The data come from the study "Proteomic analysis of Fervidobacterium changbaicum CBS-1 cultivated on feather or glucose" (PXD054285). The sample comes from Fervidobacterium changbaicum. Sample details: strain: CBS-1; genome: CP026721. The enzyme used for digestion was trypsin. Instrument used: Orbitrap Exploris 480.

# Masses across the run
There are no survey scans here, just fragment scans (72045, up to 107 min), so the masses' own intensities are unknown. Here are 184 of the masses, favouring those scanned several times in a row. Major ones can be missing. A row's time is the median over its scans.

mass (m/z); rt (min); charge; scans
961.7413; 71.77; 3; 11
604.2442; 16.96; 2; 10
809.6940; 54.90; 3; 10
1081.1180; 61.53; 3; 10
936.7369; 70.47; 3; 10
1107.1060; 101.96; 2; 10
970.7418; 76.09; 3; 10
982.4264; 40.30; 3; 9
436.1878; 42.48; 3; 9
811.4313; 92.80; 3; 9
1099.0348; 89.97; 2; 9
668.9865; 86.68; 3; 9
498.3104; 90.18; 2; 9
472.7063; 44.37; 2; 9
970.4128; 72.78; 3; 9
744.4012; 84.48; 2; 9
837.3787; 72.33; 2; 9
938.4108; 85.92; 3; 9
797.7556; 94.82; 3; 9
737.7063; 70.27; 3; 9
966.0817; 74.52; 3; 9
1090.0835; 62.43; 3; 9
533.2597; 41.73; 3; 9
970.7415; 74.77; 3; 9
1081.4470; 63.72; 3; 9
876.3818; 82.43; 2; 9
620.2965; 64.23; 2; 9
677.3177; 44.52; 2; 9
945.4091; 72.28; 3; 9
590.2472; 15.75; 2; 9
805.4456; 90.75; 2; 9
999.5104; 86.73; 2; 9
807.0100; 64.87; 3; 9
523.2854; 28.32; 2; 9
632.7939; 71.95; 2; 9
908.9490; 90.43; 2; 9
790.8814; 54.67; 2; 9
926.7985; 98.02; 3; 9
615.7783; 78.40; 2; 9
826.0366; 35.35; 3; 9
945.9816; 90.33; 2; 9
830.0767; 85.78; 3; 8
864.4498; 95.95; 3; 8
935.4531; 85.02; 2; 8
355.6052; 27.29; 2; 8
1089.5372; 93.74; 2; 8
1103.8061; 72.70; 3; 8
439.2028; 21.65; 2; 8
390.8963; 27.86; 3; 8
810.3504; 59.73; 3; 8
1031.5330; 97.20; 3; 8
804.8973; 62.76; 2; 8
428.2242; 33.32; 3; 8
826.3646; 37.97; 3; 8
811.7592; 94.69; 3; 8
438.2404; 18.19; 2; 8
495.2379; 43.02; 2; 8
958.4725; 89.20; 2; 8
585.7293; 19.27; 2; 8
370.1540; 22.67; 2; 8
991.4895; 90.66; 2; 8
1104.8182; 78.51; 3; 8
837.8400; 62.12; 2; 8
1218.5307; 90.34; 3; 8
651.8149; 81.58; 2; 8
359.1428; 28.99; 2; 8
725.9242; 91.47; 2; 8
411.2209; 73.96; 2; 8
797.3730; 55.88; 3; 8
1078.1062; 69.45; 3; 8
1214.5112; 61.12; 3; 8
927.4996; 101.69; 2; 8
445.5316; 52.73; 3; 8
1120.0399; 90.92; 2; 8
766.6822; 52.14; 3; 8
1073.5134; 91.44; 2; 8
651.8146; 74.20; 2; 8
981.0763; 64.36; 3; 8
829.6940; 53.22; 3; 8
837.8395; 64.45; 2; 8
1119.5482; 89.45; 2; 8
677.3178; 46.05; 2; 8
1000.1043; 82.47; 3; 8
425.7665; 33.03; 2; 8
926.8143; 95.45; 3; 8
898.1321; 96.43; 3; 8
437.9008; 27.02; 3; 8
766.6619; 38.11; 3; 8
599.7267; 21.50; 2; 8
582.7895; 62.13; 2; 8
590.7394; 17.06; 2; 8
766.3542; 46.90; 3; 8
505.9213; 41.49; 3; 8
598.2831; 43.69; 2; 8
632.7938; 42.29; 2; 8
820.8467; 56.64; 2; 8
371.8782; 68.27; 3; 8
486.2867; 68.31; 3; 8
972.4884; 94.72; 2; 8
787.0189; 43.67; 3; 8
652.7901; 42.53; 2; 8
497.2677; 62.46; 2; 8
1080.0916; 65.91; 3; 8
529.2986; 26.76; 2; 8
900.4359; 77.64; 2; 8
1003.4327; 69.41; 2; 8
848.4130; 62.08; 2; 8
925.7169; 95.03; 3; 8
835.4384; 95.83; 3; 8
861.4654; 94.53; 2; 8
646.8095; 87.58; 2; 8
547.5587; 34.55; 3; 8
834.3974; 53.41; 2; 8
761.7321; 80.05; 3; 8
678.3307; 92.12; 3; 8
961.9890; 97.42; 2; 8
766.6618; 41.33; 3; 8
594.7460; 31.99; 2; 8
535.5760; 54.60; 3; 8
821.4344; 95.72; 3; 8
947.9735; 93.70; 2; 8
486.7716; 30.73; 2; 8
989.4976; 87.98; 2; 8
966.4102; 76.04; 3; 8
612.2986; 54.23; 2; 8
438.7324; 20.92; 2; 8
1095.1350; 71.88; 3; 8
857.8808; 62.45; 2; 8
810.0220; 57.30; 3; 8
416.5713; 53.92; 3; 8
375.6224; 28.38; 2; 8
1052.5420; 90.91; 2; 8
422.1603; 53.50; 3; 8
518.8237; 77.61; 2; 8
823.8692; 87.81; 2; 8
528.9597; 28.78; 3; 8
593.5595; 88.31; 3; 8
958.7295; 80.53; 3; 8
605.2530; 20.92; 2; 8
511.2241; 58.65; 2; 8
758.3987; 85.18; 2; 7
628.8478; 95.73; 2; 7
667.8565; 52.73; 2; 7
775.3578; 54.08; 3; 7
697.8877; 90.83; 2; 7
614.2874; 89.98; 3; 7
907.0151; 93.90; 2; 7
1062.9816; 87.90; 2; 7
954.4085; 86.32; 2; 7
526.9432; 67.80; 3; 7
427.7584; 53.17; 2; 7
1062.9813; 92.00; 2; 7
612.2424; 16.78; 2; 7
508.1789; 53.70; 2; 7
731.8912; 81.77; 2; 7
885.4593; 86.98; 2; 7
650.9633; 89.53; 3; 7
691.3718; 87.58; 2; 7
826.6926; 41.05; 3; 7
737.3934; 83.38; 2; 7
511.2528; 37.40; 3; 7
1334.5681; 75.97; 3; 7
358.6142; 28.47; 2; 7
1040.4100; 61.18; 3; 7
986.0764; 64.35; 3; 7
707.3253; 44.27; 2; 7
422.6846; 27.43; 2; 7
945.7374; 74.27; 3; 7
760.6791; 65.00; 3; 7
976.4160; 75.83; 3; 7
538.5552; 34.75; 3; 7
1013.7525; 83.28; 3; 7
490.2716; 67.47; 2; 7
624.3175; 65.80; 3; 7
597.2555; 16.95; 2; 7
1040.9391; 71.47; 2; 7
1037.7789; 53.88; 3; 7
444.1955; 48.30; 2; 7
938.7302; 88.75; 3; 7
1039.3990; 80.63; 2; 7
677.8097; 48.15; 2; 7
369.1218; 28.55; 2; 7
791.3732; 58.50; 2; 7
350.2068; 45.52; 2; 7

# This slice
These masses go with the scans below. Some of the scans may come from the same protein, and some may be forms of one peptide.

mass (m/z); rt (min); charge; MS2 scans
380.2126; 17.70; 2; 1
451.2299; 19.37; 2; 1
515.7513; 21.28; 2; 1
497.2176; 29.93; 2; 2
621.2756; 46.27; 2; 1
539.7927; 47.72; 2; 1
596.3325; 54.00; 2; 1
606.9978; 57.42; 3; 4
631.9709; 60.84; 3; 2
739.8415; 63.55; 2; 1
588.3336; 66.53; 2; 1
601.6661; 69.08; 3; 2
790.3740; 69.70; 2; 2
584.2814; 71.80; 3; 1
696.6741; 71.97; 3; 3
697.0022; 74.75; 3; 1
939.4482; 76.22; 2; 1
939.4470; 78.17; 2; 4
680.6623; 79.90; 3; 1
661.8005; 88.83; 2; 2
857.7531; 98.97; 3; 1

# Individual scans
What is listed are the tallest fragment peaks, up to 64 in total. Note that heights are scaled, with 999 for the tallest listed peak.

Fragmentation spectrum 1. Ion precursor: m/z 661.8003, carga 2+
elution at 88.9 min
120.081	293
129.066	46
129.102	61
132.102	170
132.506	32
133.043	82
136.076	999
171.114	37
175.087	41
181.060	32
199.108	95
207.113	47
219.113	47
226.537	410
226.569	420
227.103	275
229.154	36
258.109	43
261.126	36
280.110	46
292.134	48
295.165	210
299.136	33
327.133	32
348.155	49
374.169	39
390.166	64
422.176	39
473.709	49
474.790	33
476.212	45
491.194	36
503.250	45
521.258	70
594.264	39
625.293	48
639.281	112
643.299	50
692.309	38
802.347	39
Peak identities: y1 +I = 132.102 | y2 +Y = 295.165 | y4 +PE = 521.258 | b2 +FA = 219.113 | b3 +E = 348.155 | b4 +Q = 476.212 | b5 +Y = 639.281 | b6 +Y = 802.347 | y4-H2O = 503.250 | int(PE-CO) = 199.108 | int(PE) = 227.103 | int(EQ) = 258.109 | int(YY) = 327.133 | int(YPE) = 390.166 | F immonium = 120.081 | Y immonium = 136.076
What it could be:
#1 FAEQYYPEYI	uncertain
#2 FAEQYYPEYL	uncertain

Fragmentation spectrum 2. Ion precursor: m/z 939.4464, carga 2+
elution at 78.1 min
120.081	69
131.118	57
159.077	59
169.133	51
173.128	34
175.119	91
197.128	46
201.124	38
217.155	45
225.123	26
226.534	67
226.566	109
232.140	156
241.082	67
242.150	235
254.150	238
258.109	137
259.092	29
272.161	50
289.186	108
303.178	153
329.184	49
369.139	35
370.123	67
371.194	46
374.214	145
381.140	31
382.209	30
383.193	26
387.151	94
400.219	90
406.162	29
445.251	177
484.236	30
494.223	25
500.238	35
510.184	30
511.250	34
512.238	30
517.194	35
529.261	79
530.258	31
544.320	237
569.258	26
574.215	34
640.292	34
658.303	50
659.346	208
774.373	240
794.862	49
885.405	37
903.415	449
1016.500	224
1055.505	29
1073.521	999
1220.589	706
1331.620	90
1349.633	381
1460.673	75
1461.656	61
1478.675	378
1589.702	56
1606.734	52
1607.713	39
Peak identities: y1 +R = 175.119 | y2 +G = 232.140 | y3 +A = 303.178 | y4 +A = 374.214 | y5 +A = 445.251 | y6 +V = 544.320 | y7 +D = 659.346 | y8 +D = 774.373 | y9 +E = 903.415 | y10 +L = 1016.500 | y11 +G = 1073.521 | y12 +F = 1220.589 | y13 +E = 1349.633 | y14 +E = 1478.675 | y15 +Q = 1606.734 | b2 +AS = 159.077 | b3 +L = 272.161 | b4 +Q = 400.219 | b5 +E = 529.261 | b6 +E = 658.303 | y9-H2O = 885.405 | y10-NH3++ = 500.238 | y11-H2O = 1055.505 | y13-H2O = 1331.620 | y14-H2O = 1460.673 | y14-NH3 = 1461.656 | y15-NH3 = 1589.702 | y15-H2O++ = 794.862 | b3-H2O = 254.150 | b4-H2O = 382.209 | b4-NH3 = 383.193 | b5-H2O = 511.250 | b5-NH3 = 512.238 | b6-H2O = 640.292 | int(SL-CO) = 173.128 | int(SL) = 201.124 | int(EE-H2O) = 241.082 | int(LQ) = 242.150 | int(QE) = 258.109 | int(EE) = 259.092 | int(SLQ) = 329.184 | int(QEE-H2O) = 369.139 | int(LQE) = 371.194 | int(QEE) = 387.151 | int(EEF) = 406.162 | F immonium = 120.081
What it could be:
#1 ASLQEEFGLEDDVAAAGR	secure

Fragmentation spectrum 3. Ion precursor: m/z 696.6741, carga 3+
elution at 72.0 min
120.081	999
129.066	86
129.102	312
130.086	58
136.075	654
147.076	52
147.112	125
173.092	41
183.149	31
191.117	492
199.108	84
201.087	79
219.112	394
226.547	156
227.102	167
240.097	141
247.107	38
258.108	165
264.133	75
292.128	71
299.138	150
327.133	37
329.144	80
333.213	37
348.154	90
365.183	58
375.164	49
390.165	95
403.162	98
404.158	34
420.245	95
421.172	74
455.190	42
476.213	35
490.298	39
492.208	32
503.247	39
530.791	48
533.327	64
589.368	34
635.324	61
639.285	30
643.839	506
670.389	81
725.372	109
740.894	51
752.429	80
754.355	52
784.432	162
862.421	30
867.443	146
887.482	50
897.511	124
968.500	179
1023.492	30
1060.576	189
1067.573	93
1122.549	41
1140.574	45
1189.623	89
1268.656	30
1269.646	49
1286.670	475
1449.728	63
Peak identities: y1 +K = 147.112 | y3 +SV = 333.213 | y4 +S = 420.245 | y5 +L = 533.327 | y6 +H = 670.389 | y7 +N = 784.432 | y8 +L = 897.511 | y9 +Y = 1060.576 | y9++ = 530.791 | y10 +E = 1189.623 | y11 +P = 1286.670 | y11++ = 643.839 | y12 +Y = 1449.728 | y12++ = 725.372 | b2 +FA = 219.112 | b3 +E = 348.154 | b4 +Q = 476.213 | y1-H2O = 129.102 | y1-NH3 = 130.086 | y11-H2O = 1268.656 | y11-NH3 = 1269.646 | y11-NH3++ = 635.324 | y14-NH3++ = 862.421 | a2 = 191.117 | int(AE-CO) = 173.092 | int(PE-CO) = 199.108 | int(AE) = 201.087 | int(PE) = 227.102 | int(EQ-H2O) = 240.097 | int(EQ) = 258.108 | int(QY-CO) = 264.133 | int(QY) = 292.128 | int(YY-CO) = 299.138 | int(YY) = 327.133 | int(AEQ) = 329.144 | int(YPE) = 390.165 | int(EQY-H2O) = 403.162 | int(EQY) = 421.172 | int(QYY) = 455.190 | int(AEQY) = 492.208 | int(PEYL) = 503.247 | int(PEYLNH) = 754.355 | F immonium = 120.081 | Y immonium = 136.075
What it could be:
#1 FAEQYYPEYLNHLSSVK	secure

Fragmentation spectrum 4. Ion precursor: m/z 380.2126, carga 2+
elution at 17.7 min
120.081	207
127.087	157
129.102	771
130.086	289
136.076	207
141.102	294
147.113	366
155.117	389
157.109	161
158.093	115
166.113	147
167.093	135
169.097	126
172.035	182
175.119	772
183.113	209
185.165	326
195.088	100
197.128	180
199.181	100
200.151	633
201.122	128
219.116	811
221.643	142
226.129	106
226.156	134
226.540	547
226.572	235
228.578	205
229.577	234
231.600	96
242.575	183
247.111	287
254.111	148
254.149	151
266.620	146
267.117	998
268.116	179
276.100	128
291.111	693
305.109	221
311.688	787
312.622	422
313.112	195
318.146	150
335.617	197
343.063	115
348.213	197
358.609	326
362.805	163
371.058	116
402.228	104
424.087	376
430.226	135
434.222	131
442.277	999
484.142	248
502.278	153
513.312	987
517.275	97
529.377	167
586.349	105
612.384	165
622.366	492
Peak identities: y1 +R = 175.119 | y4 +PAV = 442.277 | y4++ = 221.643 | y5 +A = 513.312 | y6 +V = 612.384 | b2 +M(+15.99)V = 247.111 | b3 +A = 318.146 | y1-H2O = 157.109 | y1-NH3 = 158.093 | b2-CH4SO = 183.113 | b3-CH4SO = 254.149 | a2 = 219.116 | prec-CH4SO++ = 348.213
What it could be:
#1 M(+15.99)VAPAVR	probable

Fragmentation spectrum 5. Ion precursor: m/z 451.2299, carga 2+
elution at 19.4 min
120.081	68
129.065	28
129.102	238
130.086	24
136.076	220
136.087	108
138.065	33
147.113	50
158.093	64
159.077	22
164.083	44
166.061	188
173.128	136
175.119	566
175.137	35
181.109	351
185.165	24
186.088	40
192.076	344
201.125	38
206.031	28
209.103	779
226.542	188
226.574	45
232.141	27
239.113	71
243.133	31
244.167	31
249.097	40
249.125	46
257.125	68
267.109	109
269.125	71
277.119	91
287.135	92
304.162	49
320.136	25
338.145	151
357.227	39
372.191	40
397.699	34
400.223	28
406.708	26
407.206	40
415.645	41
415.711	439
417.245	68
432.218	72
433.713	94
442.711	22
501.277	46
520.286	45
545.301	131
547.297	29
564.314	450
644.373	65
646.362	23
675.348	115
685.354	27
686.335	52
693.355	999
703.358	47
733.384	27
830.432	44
Peak identities: y1 +R = 175.119 | y2 +E = 304.162 | y3 +L = 417.245 | y4 +F = 564.314 | y5 +E = 693.355 | y6++ +H = 415.711 | b2 +AH = 209.103 | b3 +E = 338.145 | y1-NH3 = 158.093 | y2-NH3 = 287.135 | y3-NH3 = 400.223 | y5-H2O = 675.348 | y6-H2O++ = 406.708 | b3-H2O = 320.136 | a2 = 181.109 | prec-NH3++ = 442.711 | int(HE-CO) = 239.113 | int(LE) = 243.133 | int(HE-H2O) = 249.097 | int(EF-CO) = 249.125 | int(HE) = 267.109 | int(EF) = 277.119 | F immonium = 120.081
What it could be:
#1 AHEFLER	uncertain
#2 AHEFIER	uncertain

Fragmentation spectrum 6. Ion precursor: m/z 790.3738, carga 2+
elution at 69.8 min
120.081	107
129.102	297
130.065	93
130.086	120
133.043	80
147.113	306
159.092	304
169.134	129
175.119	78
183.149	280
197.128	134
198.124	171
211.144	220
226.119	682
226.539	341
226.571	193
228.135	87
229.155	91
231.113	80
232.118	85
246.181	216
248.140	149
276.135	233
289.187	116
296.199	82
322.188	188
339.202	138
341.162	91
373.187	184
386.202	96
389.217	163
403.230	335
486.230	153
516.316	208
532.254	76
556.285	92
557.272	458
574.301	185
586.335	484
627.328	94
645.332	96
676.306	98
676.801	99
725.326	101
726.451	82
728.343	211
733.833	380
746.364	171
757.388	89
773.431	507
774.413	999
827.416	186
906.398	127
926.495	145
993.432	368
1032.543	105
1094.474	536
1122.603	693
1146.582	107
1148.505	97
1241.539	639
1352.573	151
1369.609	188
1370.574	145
Peak identities: y1 +K = 147.113 | y2 +V = 246.181 | y5 +PGW = 586.335 | y6 +C(+57.02) = 746.364 | y7 +C(+57.02) = 906.398 | y8 +S = 993.432 | y9 +T = 1094.474 | y10 +F = 1241.539 | y11 +Q = 1369.609 | y12++ +P = 733.833 | b2 +LP = 211.144 | b3 +Q = 339.202 | y1-H2O = 129.102 | y1-NH3 = 130.086 | y2-NH3 = 229.155 | y11-NH3 = 1352.573 | y11-H2O++ = 676.306 | a2 = 183.149 | int(PGW) = 341.162 | int(PQF) = 373.187 | F immonium = 120.081 | C(cam) immonium = 133.043 | W immonium = 159.092
What it could be:
#1 LPQFTSC(+57.02)C(+57.02)PGWVK	secure

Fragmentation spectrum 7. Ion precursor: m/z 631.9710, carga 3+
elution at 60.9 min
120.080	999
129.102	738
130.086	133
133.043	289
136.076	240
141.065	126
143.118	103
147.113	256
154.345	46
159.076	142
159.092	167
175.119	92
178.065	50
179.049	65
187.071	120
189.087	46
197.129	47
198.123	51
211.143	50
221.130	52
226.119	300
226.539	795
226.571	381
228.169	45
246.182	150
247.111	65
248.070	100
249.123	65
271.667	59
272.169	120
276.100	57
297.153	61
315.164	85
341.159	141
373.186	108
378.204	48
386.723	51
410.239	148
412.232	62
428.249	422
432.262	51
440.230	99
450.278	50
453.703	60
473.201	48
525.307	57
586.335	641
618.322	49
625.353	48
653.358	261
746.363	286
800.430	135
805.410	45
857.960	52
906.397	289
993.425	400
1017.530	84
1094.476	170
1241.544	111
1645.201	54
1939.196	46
Relative to scan 6, the neutral mass is about 314.16 Da heavier. Shared peaks include that scan's y1, y2, y5, y6, y7, y8, y9 and y10. Moved by the same mass: scan 6's b2 to 525.307 (b5 here), b3 to 653.358 (b6 here).
Peak identities: y1 +K = 147.113 | y2 +V = 246.182 | y3 +W = 432.262 | y5 +PG = 586.335 | y6 +C(+57.02) = 746.363 | y7 +C(+57.02) = 906.397 | y7++ = 453.703 | y8 +S = 993.425 | y9 +T = 1094.476 | y10 +F = 1241.544 | b2 +GE = 187.071 | b3 +K = 315.164 | b4 +L = 428.249 | b5 +P = 525.307 | b6 +Q = 653.358 | b7 +F = 800.430 | y1-H2O = 129.102 | y1-NH3 = 130.086 | y2-H2O = 228.169 | b3-H2O = 297.153 | b4-H2O = 410.239 | a2 = 159.076 | int(TS) = 189.087 | int(PQ-CO) = 198.123 | int(LP) = 211.143 | int(FT-CO) = 221.130 | int(PQ) = 226.119 | int(SC(+57.02)) = 248.070 | int(FT) = 249.123 | int(PGW) = 341.159 | int(PQF) = 373.186 | int(PGWV) = 440.230 | F immonium = 120.080 | C(cam) immonium = 133.043 | W immonium = 159.092
What it could be:
#1 GEKLPQFTSC(+57.02)C(+57.02)PGWVK	secure

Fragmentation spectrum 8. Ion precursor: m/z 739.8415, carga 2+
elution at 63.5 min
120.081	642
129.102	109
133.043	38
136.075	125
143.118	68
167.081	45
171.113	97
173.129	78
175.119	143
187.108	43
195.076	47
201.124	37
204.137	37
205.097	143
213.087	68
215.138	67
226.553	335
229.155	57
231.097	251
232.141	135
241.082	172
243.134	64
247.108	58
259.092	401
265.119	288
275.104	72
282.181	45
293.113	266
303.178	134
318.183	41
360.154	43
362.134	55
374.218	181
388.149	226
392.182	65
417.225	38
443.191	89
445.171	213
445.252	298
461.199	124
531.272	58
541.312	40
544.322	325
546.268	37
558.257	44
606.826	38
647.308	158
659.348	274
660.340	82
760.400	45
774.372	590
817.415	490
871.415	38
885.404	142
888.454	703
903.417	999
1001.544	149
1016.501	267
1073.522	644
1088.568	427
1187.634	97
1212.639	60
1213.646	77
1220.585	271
Compared with scan 2, the neutral mass is about 399.21 Da lighter. Shared peaks include scan 2's y5, y6, y7, y8, y9, y10, y11 and y12. Moved by the same mass: that scan's b6 to 259.092 (b2 here).
Peak identities: y1 +R = 175.119 | y2 +G = 232.141 | y3 +A = 303.178 | y4 +A = 374.218 | y5 +A = 445.252 | y6 +V = 544.322 | y7 +D = 659.348 | y8 +D = 774.372 | y9 +E = 903.417 | y10 +L = 1016.501 | y11 +G = 1073.522 | y12 +F = 1220.585 | b2 +EE = 259.092 | y9-H2O = 885.404 | b2-H2O = 241.082 | b3-H2O = 388.149 | b4-H2O = 445.171 | b5-H2O = 558.257 | a2 = 231.097 | int(GL-CO) = 143.118 | int(GL) = 171.113 | int(FG) = 205.097 | int(LE-CO) = 215.138 | int(LE) = 243.134 | int(FGL) = 318.183 | F immonium = 120.081
What it could be:
#1 EEFGLEDDVAAAGR	secure

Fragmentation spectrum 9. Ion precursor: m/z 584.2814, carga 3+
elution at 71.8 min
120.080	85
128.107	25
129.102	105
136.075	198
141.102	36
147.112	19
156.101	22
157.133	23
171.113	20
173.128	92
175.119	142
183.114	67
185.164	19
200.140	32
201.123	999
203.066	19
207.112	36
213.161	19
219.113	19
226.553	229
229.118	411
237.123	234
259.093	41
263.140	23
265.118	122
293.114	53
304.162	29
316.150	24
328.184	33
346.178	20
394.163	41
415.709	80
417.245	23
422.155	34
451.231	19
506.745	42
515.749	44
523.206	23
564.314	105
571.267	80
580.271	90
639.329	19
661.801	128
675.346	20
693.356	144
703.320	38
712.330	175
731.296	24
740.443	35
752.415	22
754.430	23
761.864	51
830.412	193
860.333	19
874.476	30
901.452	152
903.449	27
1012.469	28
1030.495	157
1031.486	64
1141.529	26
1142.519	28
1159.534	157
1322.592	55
Peak identities: y1 +R = 175.119 | y2 +E = 304.162 | y3 +I = 417.245 | y4 +F = 564.314 | y5 +E = 693.356 | y6 +H = 830.412 | y6++ = 415.709 | y7 +A = 901.452 | y7++ = 451.231 | y8 +E = 1030.495 | y8++ = 515.749 | y9 +E = 1159.534 | y9++ = 580.271 | y10 +Y = 1322.592 | y10++ = 661.801 | y11++ +T = 712.330 | y12++ +V = 761.864 | b2 +DL = 229.118 | b3 +V = 328.184 | y5-H2O = 675.346 | y8-H2O = 1012.469 | y8-H2O++ = 506.745 | y9-H2O = 1141.529 | y9-NH3 = 1142.519 | y9-H2O++ = 571.267 | b6-H2O = 703.320 | a2 = 201.123 | int(LV-CO) = 185.164 | int(LV) = 213.161 | int(TY-CO) = 237.123 | int(EE) = 259.093 | int(TY) = 265.118 | int(YE) = 293.114 | int(TYE) = 394.163 | int(YEE) = 422.155 | int(TYEE) = 523.206 | F immonium = 120.080 | Y immonium = 136.075
What it could be:
#1 DLVTYEEAHEFIER	secure

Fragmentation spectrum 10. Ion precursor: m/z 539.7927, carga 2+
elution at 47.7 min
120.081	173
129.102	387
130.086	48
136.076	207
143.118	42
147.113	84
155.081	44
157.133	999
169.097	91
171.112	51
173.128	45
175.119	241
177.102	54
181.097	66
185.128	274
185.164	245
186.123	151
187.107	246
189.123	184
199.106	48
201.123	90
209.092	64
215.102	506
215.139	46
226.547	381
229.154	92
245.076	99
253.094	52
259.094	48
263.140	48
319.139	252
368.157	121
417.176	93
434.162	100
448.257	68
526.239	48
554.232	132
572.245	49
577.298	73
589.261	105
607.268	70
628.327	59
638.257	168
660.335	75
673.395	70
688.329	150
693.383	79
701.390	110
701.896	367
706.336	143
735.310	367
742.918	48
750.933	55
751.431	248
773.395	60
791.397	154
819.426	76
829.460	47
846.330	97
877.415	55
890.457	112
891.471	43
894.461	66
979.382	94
Peak identities: y2 +IG = 189.123 | y8 = 894.461 | b2 +AI = 185.128 | b6 = 628.327 | b7 +Y = 791.397 | b8 +V = 890.457 | y2-H2O = 171.112 | y8-NH3 = 877.415 | b7-H2O = 773.395 | a2 = 157.133 | int(GKYV) = 448.257 | Y immonium = 136.076
What it could be:
#1 AIEEGKYVIG	uncertain

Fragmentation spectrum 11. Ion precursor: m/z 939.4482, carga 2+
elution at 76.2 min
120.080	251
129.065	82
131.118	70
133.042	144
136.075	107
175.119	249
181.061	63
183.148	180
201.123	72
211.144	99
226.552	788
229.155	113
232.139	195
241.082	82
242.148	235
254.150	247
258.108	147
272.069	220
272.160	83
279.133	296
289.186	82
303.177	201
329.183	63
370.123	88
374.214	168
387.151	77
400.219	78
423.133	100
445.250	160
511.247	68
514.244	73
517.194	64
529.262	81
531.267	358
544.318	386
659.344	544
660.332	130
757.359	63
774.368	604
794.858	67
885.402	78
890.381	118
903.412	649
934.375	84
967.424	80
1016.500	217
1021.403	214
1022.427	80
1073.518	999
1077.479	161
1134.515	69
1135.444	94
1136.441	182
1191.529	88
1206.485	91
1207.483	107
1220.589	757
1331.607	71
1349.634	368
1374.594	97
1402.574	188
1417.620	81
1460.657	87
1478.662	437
Same precursor as scan 2, but 2 min earlier. The peaks in common include that scan's y7, y8, y9, y10, y11, y12, y13 and y14.
Peak identities: y1 +R = 175.119 | y2 +G = 232.139 | y3 +A = 303.177 | y4 +A = 374.214 | y5 +A = 445.250 | y6 +V = 544.318 | y7 +D = 659.344 | y8 +D = 774.368 | y9 +E = 903.412 | y10 +L = 1016.500 | y11 +G = 1073.518 | y12 +F = 1220.589 | y13 +E = 1349.634 | y14 +E = 1478.662 | b3 +ASL = 272.160 | b4 +Q = 400.219 | b5 +E = 529.262 | y9-H2O = 885.402 | y13-H2O = 1331.607 | y14-H2O = 1460.657 | y15-H2O++ = 794.858 | b3-H2O = 254.150 | b5-H2O = 511.247 | int(AG) = 129.065 | int(SL) = 201.123 | int(LQ) = 242.148 | int(QE) = 258.108 | int(SLQ) = 329.183 | int(QEE) = 387.151 | F immonium = 120.080
What it could be:
#1 ASLQEEFGLEDDVAAAGR	secure

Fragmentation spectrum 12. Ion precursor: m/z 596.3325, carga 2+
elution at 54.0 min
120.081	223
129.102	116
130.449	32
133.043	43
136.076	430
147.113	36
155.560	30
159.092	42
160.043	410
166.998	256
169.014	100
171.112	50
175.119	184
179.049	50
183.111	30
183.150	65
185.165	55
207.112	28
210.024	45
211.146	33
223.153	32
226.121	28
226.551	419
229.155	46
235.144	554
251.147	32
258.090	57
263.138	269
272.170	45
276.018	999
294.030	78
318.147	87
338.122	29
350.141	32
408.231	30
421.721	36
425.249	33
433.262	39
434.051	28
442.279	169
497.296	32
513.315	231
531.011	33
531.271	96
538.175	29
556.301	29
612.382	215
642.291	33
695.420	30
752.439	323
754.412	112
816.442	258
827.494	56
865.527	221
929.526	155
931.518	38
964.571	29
Compared with scan 4, this peptide measures about 432.24 Da heavier. Shared peaks include that scan's y1, y4, y5 and y6.
Peak identities: y1 +R = 175.119 | y4 +PAV = 442.279 | y5 +A = 513.315 | y6 +V = 612.382 | y8 +GM(+15.99) = 816.442 | y9 +I = 929.526 | b2 +YV = 263.138 | y4-NH3 = 425.249 | y7-CH4SO = 695.420 | y8-CH4SO = 752.439 | y9-CH4SO = 865.527 | a2 = 235.144 | int(IGM(+15.99)) = 318.147 | Y immonium = 136.076
What it could be:
#1 YVIGM(+15.99)VAPAVR	secure

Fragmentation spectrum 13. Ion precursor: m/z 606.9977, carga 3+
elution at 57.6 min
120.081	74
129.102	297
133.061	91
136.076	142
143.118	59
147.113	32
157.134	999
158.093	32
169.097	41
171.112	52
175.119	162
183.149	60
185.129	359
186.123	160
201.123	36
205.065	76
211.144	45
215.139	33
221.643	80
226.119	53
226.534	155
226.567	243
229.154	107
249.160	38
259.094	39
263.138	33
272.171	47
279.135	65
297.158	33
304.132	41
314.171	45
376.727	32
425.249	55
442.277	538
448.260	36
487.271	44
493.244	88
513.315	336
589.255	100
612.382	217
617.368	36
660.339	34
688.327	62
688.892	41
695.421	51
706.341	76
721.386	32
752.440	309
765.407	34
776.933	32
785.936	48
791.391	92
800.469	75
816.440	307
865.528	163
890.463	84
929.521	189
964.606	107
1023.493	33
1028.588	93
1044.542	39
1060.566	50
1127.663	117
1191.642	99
Compared with scan 12, this peptide measures about 627.32 Da heavier. The peaks in common include that scan's y1, y4, y5, y6, y8 and y9. Moved by the same mass: scan 12's b2 to 890.463 (b8 here).
Peak identities: y1 +R = 175.119 | y4 +PAV = 442.277 | y4++ = 221.643 | y5 +A = 513.315 | y6 +V = 612.382 | y8 +GM(+15.99) = 816.440 | y9 +I = 929.521 | y10 +V = 1028.588 | y13++ +GKY = 688.892 | b2 +AI = 185.129 | b3 +E = 314.171 | b7 = 791.391 | b8 +V = 890.463 | b10 +IG = 1060.566 | y1-NH3 = 158.093 | y4-NH3 = 425.249 | y7-CH4SO = 695.421 | y8-CH4SO = 752.440 | y9-CH4SO = 865.528 | y11-CH4SO = 1127.663 | a2 = 157.134 | int(IG-CO) = 143.118 | int(AP) = 169.097 | int(IG) = 171.112 | int(GK) = 186.123 | int(GM(+15.99)) = 205.065 | int(EE) = 259.094 | int(YV) = 263.138 | int(GM(+15.99)V) = 304.132 | Y immonium = 136.076
What it could be:
#1 AIEEGKYVIGM(+15.99)VAPAVR	secure

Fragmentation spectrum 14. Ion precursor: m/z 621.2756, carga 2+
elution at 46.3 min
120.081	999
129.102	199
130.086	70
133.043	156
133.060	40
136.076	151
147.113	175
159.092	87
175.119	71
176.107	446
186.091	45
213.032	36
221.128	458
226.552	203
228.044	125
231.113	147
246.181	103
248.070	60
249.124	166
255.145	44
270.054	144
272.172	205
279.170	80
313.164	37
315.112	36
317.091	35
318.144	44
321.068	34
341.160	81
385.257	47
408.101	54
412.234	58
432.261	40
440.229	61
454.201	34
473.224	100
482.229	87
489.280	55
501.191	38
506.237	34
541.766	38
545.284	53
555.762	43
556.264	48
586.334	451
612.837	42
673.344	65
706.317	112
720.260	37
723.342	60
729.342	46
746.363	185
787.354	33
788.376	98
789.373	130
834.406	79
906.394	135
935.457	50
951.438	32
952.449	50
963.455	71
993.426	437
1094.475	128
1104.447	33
Compared with scan 6, the neutral mass is about 338.20 Da lighter. Shared peaks include that scan's y1, y2, y5, y6, y7, y8 and y9.
Peak identities: y1 +K = 147.113 | y2 +V = 246.181 | y3 +W = 432.261 | y4 +G = 489.280 | y5 +P = 586.334 | y6 +C(+57.02) = 746.363 | y7 +C(+57.02) = 906.394 | y8 +S = 993.426 | y9 +T = 1094.475 | b2 +FT = 249.124 | y1-H2O = 129.102 | y1-NH3 = 130.086 | y6-NH3 = 729.342 | b2-H2O = 231.113 | b3-H2O = 318.144 | a2 = 221.128 | int(SC(+57.02)) = 248.070 | int(C(+57.02)PG) = 315.112 | int(C(+57.02)C(+57.02)) = 321.068 | int(PGW) = 341.160 | int(SC(+57.02)C(+57.02)) = 408.101 | int(PGWV) = 440.229 | int(C(+57.02)PGW) = 501.191 | F immonium = 120.081 | C(cam) immonium = 133.043 | W immonium = 159.092
What it could be:
#1 FTSC(+57.02)C(+57.02)PGWVK	secure

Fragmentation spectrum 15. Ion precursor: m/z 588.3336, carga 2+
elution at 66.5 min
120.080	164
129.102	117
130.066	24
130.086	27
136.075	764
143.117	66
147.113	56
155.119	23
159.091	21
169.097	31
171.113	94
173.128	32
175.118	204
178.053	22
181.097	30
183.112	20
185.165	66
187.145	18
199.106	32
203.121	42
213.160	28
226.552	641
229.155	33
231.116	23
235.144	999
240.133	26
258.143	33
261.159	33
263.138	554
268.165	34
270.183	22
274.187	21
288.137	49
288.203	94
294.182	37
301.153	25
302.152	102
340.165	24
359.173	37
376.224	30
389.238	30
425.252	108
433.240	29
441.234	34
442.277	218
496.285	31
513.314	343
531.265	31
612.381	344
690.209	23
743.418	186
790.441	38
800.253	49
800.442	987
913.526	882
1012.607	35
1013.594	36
Compared with scan 12, the neutral mass is about 16.00 Da lighter. Shared peaks include scan 12's b2, y1, y4, y5 and y6. Shifted by that mass: scan 12's y8 to 800.442, y9 to 913.526.
Peak identities: y1 +R = 175.118 | y2 +V = 274.187 | y4 +PA = 442.277 | y5 +A = 513.314 | y6 +V = 612.381 | y7 +M = 743.418 | y8 +G = 800.442 | y9 +I = 913.526 | y10 +V = 1012.607 | b2 +YV = 263.138 | b3 +I = 376.224 | b4 +G = 433.240 | y4-NH3 = 425.252 | y5-NH3 = 496.285 | a2 = 235.144 | int(IG-CO) = 143.117 | int(AP) = 169.097 | int(IG) = 171.113 | int(VI-CO) = 185.165 | int(MV-CO) = 203.121 | int(VI) = 213.160 | int(MV) = 231.116 | int(APA) = 240.133 | int(VAP) = 268.165 | int(VIG) = 270.183 | int(GMV) = 288.137 | int(IGM) = 302.152 | int(GMVA) = 359.173 | Y immonium = 136.075
What it could be:
#1 YVIGMVAPAVR	secure

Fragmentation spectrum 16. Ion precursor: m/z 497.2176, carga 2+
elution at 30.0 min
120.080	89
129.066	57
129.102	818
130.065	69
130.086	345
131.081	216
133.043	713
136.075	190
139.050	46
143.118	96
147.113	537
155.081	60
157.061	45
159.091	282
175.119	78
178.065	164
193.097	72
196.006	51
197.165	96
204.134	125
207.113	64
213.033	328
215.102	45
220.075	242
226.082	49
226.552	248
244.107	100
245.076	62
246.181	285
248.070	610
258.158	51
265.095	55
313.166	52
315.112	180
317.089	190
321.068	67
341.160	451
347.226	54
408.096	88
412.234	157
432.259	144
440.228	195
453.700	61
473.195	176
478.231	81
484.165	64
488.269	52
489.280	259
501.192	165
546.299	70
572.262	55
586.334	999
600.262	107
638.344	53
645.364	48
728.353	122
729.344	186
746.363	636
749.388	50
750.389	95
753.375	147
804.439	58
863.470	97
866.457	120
Compared with scan 14, this peptide measures about 248.12 Da lighter. The peaks in common include scan 14's y1, y2, y3, y4, y5 and y6.
Peak identities: y1 +K = 147.113 | y2 +V = 246.181 | y3 +W = 432.259 | y4 +G = 489.280 | y5 +P = 586.334 | y6 +C(+57.02) = 746.363 | y7++ +C(+57.02) = 453.700 | b2 +SC(+57.02) = 248.070 | b3 +C(+57.02) = 408.096 | y1-H2O = 129.102 | y1-NH3 = 130.086 | y6-NH3 = 729.344 | a2 = 220.075 | int(PG) = 155.081 | int(GW) = 244.107 | int(C(+57.02)PG) = 315.112 | int(C(+57.02)C(+57.02)) = 321.068 | int(PGW) = 341.160 | int(PGWV) = 440.228 | int(C(+57.02)PGW) = 501.192 | C(cam) immonium = 133.043 | W immonium = 159.091
What it could be:
#1 SC(+57.02)C(+57.02)PGWVK	secure

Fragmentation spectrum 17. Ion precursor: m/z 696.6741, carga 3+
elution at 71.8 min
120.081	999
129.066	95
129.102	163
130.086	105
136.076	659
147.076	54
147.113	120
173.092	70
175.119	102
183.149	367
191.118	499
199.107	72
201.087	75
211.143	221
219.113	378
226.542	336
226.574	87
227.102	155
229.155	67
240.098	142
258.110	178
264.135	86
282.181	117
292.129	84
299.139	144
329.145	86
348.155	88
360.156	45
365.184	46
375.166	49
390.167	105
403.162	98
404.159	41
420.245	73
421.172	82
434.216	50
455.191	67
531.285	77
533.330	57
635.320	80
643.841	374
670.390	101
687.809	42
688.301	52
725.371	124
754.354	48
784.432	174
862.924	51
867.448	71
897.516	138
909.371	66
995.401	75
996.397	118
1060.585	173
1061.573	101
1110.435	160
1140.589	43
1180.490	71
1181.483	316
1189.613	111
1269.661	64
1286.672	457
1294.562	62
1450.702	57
Same precursor as scan 3 and at about the same time. Shared peaks include scan 3's y6, y7, y8, y9, y10, y11, y11++ and y12++.
Peak identities: y1 +K = 147.113 | y4 +SSV = 420.245 | y5 +L = 533.330 | y6 +H = 670.390 | y7 +N = 784.432 | y8 +L = 897.516 | y9 +Y = 1060.585 | y10 +E = 1189.613 | y11 +P = 1286.672 | y11++ = 643.841 | y12++ +Y = 725.371 | b2 +FA = 219.113 | b3 +E = 348.155 | y1-H2O = 129.102 | y1-NH3 = 130.086 | y2-NH3 = 229.155 | y11-NH3 = 1269.661 | a2 = 191.118 | int(AE-CO) = 173.092 | int(PE-CO) = 199.107 | int(AE) = 201.087 | int(PE) = 227.102 | int(EQ-H2O) = 240.098 | int(EQ) = 258.110 | int(QY-CO) = 264.135 | int(QY) = 292.129 | int(AEQ) = 329.145 | int(YPE) = 390.167 | int(EQY-H2O) = 403.162 | int(EQY) = 421.172 | int(QYY) = 455.191 | int(PEYLNH) = 754.354 | F immonium = 120.081 | Y immonium = 136.076
What it could be:
#1 FAEQYYPEYLNHLSSVK	secure

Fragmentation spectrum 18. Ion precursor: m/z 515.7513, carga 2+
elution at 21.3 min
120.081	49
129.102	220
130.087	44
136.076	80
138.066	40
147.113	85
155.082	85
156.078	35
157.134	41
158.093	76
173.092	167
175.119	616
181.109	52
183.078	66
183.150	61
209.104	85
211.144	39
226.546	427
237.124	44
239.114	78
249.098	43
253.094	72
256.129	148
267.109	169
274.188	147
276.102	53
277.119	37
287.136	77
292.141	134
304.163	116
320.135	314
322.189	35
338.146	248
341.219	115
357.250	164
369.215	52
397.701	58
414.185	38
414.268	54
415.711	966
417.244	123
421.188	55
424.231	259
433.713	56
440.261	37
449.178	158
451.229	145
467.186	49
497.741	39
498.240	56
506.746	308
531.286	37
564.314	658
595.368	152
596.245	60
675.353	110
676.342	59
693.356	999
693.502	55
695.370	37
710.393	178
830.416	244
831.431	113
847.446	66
Peak identities: y1 +R = 175.119 | y2 +E = 304.163 | y3 +L = 417.244 | y4 +F = 564.314 | y5 +E = 693.356 | y6 +H = 830.416 | y6++ = 415.711 | y7++ +A = 451.229 | b3 +EAH = 338.146 | b4 +E = 467.186 | y1-NH3 = 158.093 | y2-NH3 = 287.136 | b2-H2O = 183.078 | b3-H2O = 320.135 | b4-H2O = 449.178 | b5-H2O = 596.245 | a2 = 173.092 | prec-H2O++ = 506.746 | int(AH-CO) = 181.109 | int(AH) = 209.104 | int(HE-CO) = 239.114 | int(HE-H2O) = 249.098 | int(HE) = 267.109 | int(EF) = 277.119 | F immonium = 120.081
What it could be:
#1 EAHEFLER	uncertain
#2 EAHEFIER	uncertain

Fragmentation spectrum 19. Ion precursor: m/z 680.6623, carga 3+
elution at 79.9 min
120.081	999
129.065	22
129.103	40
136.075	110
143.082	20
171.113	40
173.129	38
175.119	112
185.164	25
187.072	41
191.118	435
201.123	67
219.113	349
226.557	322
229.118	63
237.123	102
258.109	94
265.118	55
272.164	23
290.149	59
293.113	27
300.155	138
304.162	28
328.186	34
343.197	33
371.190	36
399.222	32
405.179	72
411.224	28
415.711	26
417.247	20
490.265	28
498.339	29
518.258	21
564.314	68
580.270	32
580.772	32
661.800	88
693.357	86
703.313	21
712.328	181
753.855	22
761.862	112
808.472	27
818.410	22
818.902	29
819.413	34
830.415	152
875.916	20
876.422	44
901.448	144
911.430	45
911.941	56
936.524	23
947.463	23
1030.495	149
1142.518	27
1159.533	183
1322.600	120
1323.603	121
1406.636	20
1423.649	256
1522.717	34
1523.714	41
Compared with scan 9, the neutral mass is about 289.14 Da heavier. Recurring here: that scan's y7, y8, y9, y9++, y10, y10++, y11++ and y12++. Moved by the same mass: scan 9's b2 to 518.258 (b5 here).
Peak identities: y1 +R = 175.119 | y2 +E = 304.162 | y3 +I = 417.247 | y4 +F = 564.314 | y5 +E = 693.357 | y6 +H = 830.415 | y6++ = 415.711 | y7 +A = 901.448 | y8 +E = 1030.495 | y9 +E = 1159.533 | y9++ = 580.270 | y10 +Y = 1322.600 | y10++ = 661.800 | y11 +T = 1423.649 | y11++ = 712.328 | y12 +V = 1522.717 | y12++ = 761.862 | y13++ +L = 818.410 | y14++ +D = 875.916 | y15++ +A = 911.430 | b2 +FA = 219.113 | b3 +A = 290.149 | b4 +D = 405.179 | b5 +L = 518.258 | y9-NH3 = 1142.518 | y11-NH3 = 1406.636 | y11-H2O++ = 703.313 | a2 = 191.118 | a5 = 490.265 | int(AA) = 143.082 | int(VT-CO) = 173.129 | int(AD) = 187.072 | int(VT) = 201.123 | int(DL) = 229.118 | int(TY-CO) = 237.123 | int(AAD) = 258.109 | int(TY) = 265.118 | int(YE) = 293.113 | int(ADL) = 300.155 | int(DLV) = 328.186 | int(AADL) = 371.190 | int(ADLV) = 399.222 | F immonium = 120.081 | Y immonium = 136.075 | y9++ M+1 = 580.772 | y10 M+1 = 1323.603 | y12 M+1 = 1523.714
What it could be:
#1 FAADLVTYEEAHEFIER	secure

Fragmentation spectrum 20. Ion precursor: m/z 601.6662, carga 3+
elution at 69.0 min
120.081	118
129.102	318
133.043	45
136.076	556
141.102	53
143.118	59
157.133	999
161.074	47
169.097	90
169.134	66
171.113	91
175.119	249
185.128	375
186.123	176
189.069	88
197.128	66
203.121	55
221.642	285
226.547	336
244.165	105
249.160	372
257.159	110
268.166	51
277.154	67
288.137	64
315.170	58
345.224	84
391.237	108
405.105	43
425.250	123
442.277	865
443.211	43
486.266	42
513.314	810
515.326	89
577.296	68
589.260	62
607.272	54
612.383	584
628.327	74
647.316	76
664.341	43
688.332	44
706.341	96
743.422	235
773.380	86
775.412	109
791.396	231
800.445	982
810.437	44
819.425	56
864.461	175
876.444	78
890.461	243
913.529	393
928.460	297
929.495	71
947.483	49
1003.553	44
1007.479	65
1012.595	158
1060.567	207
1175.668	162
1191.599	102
Against scan 13, the neutral mass is about 15.99 Da lighter. Recurring here: scan 13's b7, b8, b10, y1, y4, y4++, y5 and y6. Shifted by that mass: scan 13's y8 to 800.445, y9 to 913.529, y10 to 1012.595.
Peak identities: y1 +R = 175.119 | y3 +AV = 345.224 | y4 +P = 442.277 | y4++ = 221.642 | y5 +A = 513.314 | y5++ = 257.159 | y6 +V = 612.383 | y7 +M = 743.422 | y8 +G = 800.445 | y9 +I = 913.529 | y10 +V = 1012.595 | y11 +Y = 1175.668 | b2 +AI = 185.128 | b4 +EE = 443.211 | b6 +GK = 628.327 | b7 +Y = 791.396 | b8 +V = 890.461 | b9 +I = 1003.553 | b10 +G = 1060.567 | b11 +M = 1191.599 | y4-NH3 = 425.250 | b7-H2O = 773.380 | a2 = 157.133 | int(AP-CO) = 141.102 | int(IG-CO) = 143.118 | int(GM-CO) = 161.074 | int(AP) = 169.097 | int(IG) = 171.113 | int(GK) = 186.123 | int(GM) = 189.069 | int(VAP) = 268.166 | int(GMV) = 288.137 | Y immonium = 136.076
What it could be:
#1 AIEEGKYVIGMVAPAVR	secure

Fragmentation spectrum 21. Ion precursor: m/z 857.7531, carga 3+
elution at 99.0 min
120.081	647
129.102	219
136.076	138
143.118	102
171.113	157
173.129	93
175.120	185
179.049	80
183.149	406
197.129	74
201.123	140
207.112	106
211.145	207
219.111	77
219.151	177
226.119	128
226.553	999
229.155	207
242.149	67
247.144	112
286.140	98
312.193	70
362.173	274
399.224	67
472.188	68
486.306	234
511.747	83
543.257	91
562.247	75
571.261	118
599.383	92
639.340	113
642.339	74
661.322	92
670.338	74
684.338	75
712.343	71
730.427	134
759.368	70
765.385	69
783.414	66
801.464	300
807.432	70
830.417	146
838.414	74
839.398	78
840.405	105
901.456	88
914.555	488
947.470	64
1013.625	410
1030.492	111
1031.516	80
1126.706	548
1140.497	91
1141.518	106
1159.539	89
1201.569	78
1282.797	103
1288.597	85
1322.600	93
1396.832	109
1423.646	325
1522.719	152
Relative to scan 19, the neutral mass is about 531.27 Da heavier. Shared peaks include scan 19's y1, y6, y7, y8, y9, y10, y11 and y12.
Peak identities: y1 +R = 175.120 | y6 = 830.417 | y7 +A = 901.456 | y8 +E = 1030.492 | y9 +E = 1159.539 | y10 +Y = 1322.600 | y11 +T = 1423.646 | y12 +V = 1522.719 | b2 +VF = 247.144 | b3 +D = 362.173 | y9-H2O = 1141.518 | y9-H2O++ = 571.261 | b10-H2O = 1031.516 | a2 = 219.151 | int(DVA) = 286.140 | int(ADLV) = 399.224 | F immonium = 120.081 | Y immonium = 136.076
What it could be:
#1 VFDVAFAADLVTYEEAHEFIER	probable

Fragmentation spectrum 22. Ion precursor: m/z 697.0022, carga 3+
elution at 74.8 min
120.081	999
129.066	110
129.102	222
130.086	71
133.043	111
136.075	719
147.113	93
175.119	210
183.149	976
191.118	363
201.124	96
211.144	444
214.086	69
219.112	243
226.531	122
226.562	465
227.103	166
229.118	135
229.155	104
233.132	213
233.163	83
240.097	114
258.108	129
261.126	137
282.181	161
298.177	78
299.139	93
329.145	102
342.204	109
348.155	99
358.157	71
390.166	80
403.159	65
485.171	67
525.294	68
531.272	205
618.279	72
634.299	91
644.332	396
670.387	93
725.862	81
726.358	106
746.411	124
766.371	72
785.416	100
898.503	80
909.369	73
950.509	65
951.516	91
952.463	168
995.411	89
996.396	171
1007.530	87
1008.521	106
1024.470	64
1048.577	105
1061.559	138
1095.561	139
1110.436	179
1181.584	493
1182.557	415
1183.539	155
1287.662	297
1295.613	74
Against scan 3, this peptide measures about 0.98 Da heavier. Shared peaks include that scan's b2, b3, y1 and y6. Moved by the same mass, divided by the ion's charge: scan 3's y7 to 785.416, y8 to 898.503, y9 to 1061.559, y11 to 1287.662, y11++ to 644.332.
Peak identities: y1 +K = 147.113 | y6 = 670.387 | y7 +N(+0.98) = 785.416 | y8 +L = 898.503 | y9 +Y = 1061.559 | y11 +PE = 1287.662 | y11++ = 644.332 | y12++ +Y = 725.862 | b2 +FA = 219.112 | b3 +E = 348.155 | y1-H2O = 129.102 | y1-NH3 = 130.086 | y2-NH3 = 229.155 | a2 = 191.118 | int(AEQ) = 329.145 | int(YPE) = 390.166 | int(PEYLN(+0.98)) = 618.279 | F immonium = 120.081 | Y immonium = 136.075 | y12++ M+1 = 726.358
What it could be:
#1 FAEQYYPEYLN(+0.98)HLSSVK	secure

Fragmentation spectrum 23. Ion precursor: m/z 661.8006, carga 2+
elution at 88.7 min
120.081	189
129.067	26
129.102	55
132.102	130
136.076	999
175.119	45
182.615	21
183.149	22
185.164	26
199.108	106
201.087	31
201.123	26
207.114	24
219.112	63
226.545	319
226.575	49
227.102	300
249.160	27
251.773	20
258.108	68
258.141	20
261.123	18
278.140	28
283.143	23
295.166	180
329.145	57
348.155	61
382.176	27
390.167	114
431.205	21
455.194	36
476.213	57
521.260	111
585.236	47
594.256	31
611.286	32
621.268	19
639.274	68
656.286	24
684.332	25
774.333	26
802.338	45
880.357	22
Peak identities: y1 +I = 132.102 | y2 +Y = 295.166 | y4 +PE = 521.260 | b2 +FA = 219.112 | b3 +E = 348.155 | b4 +Q = 476.213 | b5 +Y = 639.274 | b6 +Y = 802.338 | b5-H2O = 621.268 | a5 = 611.286 | int(PE-CO) = 199.108 | int(AE) = 201.087 | int(PE) = 227.102 | int(EQ) = 258.108 | int(YP) = 261.123 | int(AEQ) = 329.145 | int(YPE) = 390.167 | int(QYY) = 455.194 | F immonium = 120.081 | Y immonium = 136.076
What it could be:
#1 FAEQYYPEYI	uncertain
#2 FAEQYYPEYL	uncertain

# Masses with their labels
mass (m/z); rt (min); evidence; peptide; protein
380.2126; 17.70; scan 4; M(+15.99)VAPAVR; 4Fe-4S dicluster domain-containing protein (A0ABX5QQC3)
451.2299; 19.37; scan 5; AHEFLER (I or L uncertain); 4Fe-4S dicluster domain-containing protein (A0ABX5QQC3)
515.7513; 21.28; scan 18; EAHEFLER (I or L uncertain); 4Fe-4S dicluster domain-containing protein (A0ABX5QQC3)
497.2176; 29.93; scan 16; SC(+57.02)C(+57.02)PGWVK; 4Fe-4S dicluster domain-containing protein (A0ABX5QQC3)
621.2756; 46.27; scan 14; FTSC(+57.02)C(+57.02)PGWVK; 4Fe-4S dicluster domain-containing protein (A0ABX5QQC3)
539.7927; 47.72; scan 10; AIEEGKYVIG (only a guess); 4Fe-4S dicluster domain-containing protein (A0ABX5QQC3), if the peptide is right
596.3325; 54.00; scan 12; YVIGM(+15.99)VAPAVR; 4Fe-4S dicluster domain-containing protein (A0ABX5QQC3)
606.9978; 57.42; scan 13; AIEEGKYVIGM(+15.99)VAPAVR; 4Fe-4S dicluster domain-containing protein (A0ABX5QQC3)
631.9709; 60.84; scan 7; GEKLPQFTSC(+57.02)C(+57.02)PGWVK; 4Fe-4S dicluster domain-containing protein (A0ABX5QQC3)
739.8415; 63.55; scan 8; EEFGLEDDVAAAGR; 4Fe-4S dicluster domain-containing protein (A0ABX5QQC3)
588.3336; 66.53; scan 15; YVIGMVAPAVR; 4Fe-4S dicluster domain-containing protein (A0ABX5QQC3)
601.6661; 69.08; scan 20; AIEEGKYVIGMVAPAVR; 4Fe-4S dicluster domain-containing protein (A0ABX5QQC3)
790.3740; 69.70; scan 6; LPQFTSC(+57.02)C(+57.02)PGWVK; 4Fe-4S dicluster domain-containing protein (A0ABX5QQC3)
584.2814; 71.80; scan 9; DLVTYEEAHEFIER; 4Fe-4S dicluster domain-containing protein (A0ABX5QQC3)
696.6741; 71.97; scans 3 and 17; FAEQYYPEYLNHLSSVK; 4Fe-4S dicluster domain-containing protein (A0ABX5QQC3)
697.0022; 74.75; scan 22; FAEQYYPEYLN(+0.98)HLSSVK; 4Fe-4S dicluster domain-containing protein (A0ABX5QQC3)
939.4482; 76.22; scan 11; ASLQEEFGLEDDVAAAGR; 4Fe-4S dicluster domain-containing protein (A0ABX5QQC3)
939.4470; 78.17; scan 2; ASLQEEFGLEDDVAAAGR; 4Fe-4S dicluster domain-containing protein (A0ABX5QQC3)
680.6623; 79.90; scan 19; FAADLVTYEEAHEFIER; 4Fe-4S dicluster domain-containing protein (A0ABX5QQC3)
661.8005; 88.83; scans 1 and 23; FAEQYYPEYI (I or L uncertain); 4Fe-4S dicluster domain-containing protein (A0ABX5QQC3)
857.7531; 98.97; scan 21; VFDVAFAADLVTYEEAHEFIER; 4Fe-4S dicluster domain-containing protein (A0ABX5QQC3)

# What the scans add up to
- Scans 1, 2, 3, 4, 5, 6, 7, 8, 9, 11, 12, 13, 14, 15, 16, 17, 18, 19, 20, 21, 22 and 23: 16 peptides of 4Fe-4S dicluster domain-containing protein (CBS1_01710, A0ABX5QQC3). These scans cover residues 214-248, 261-282 and 286-318 of its 668 residues. Scan 10 may belong here too.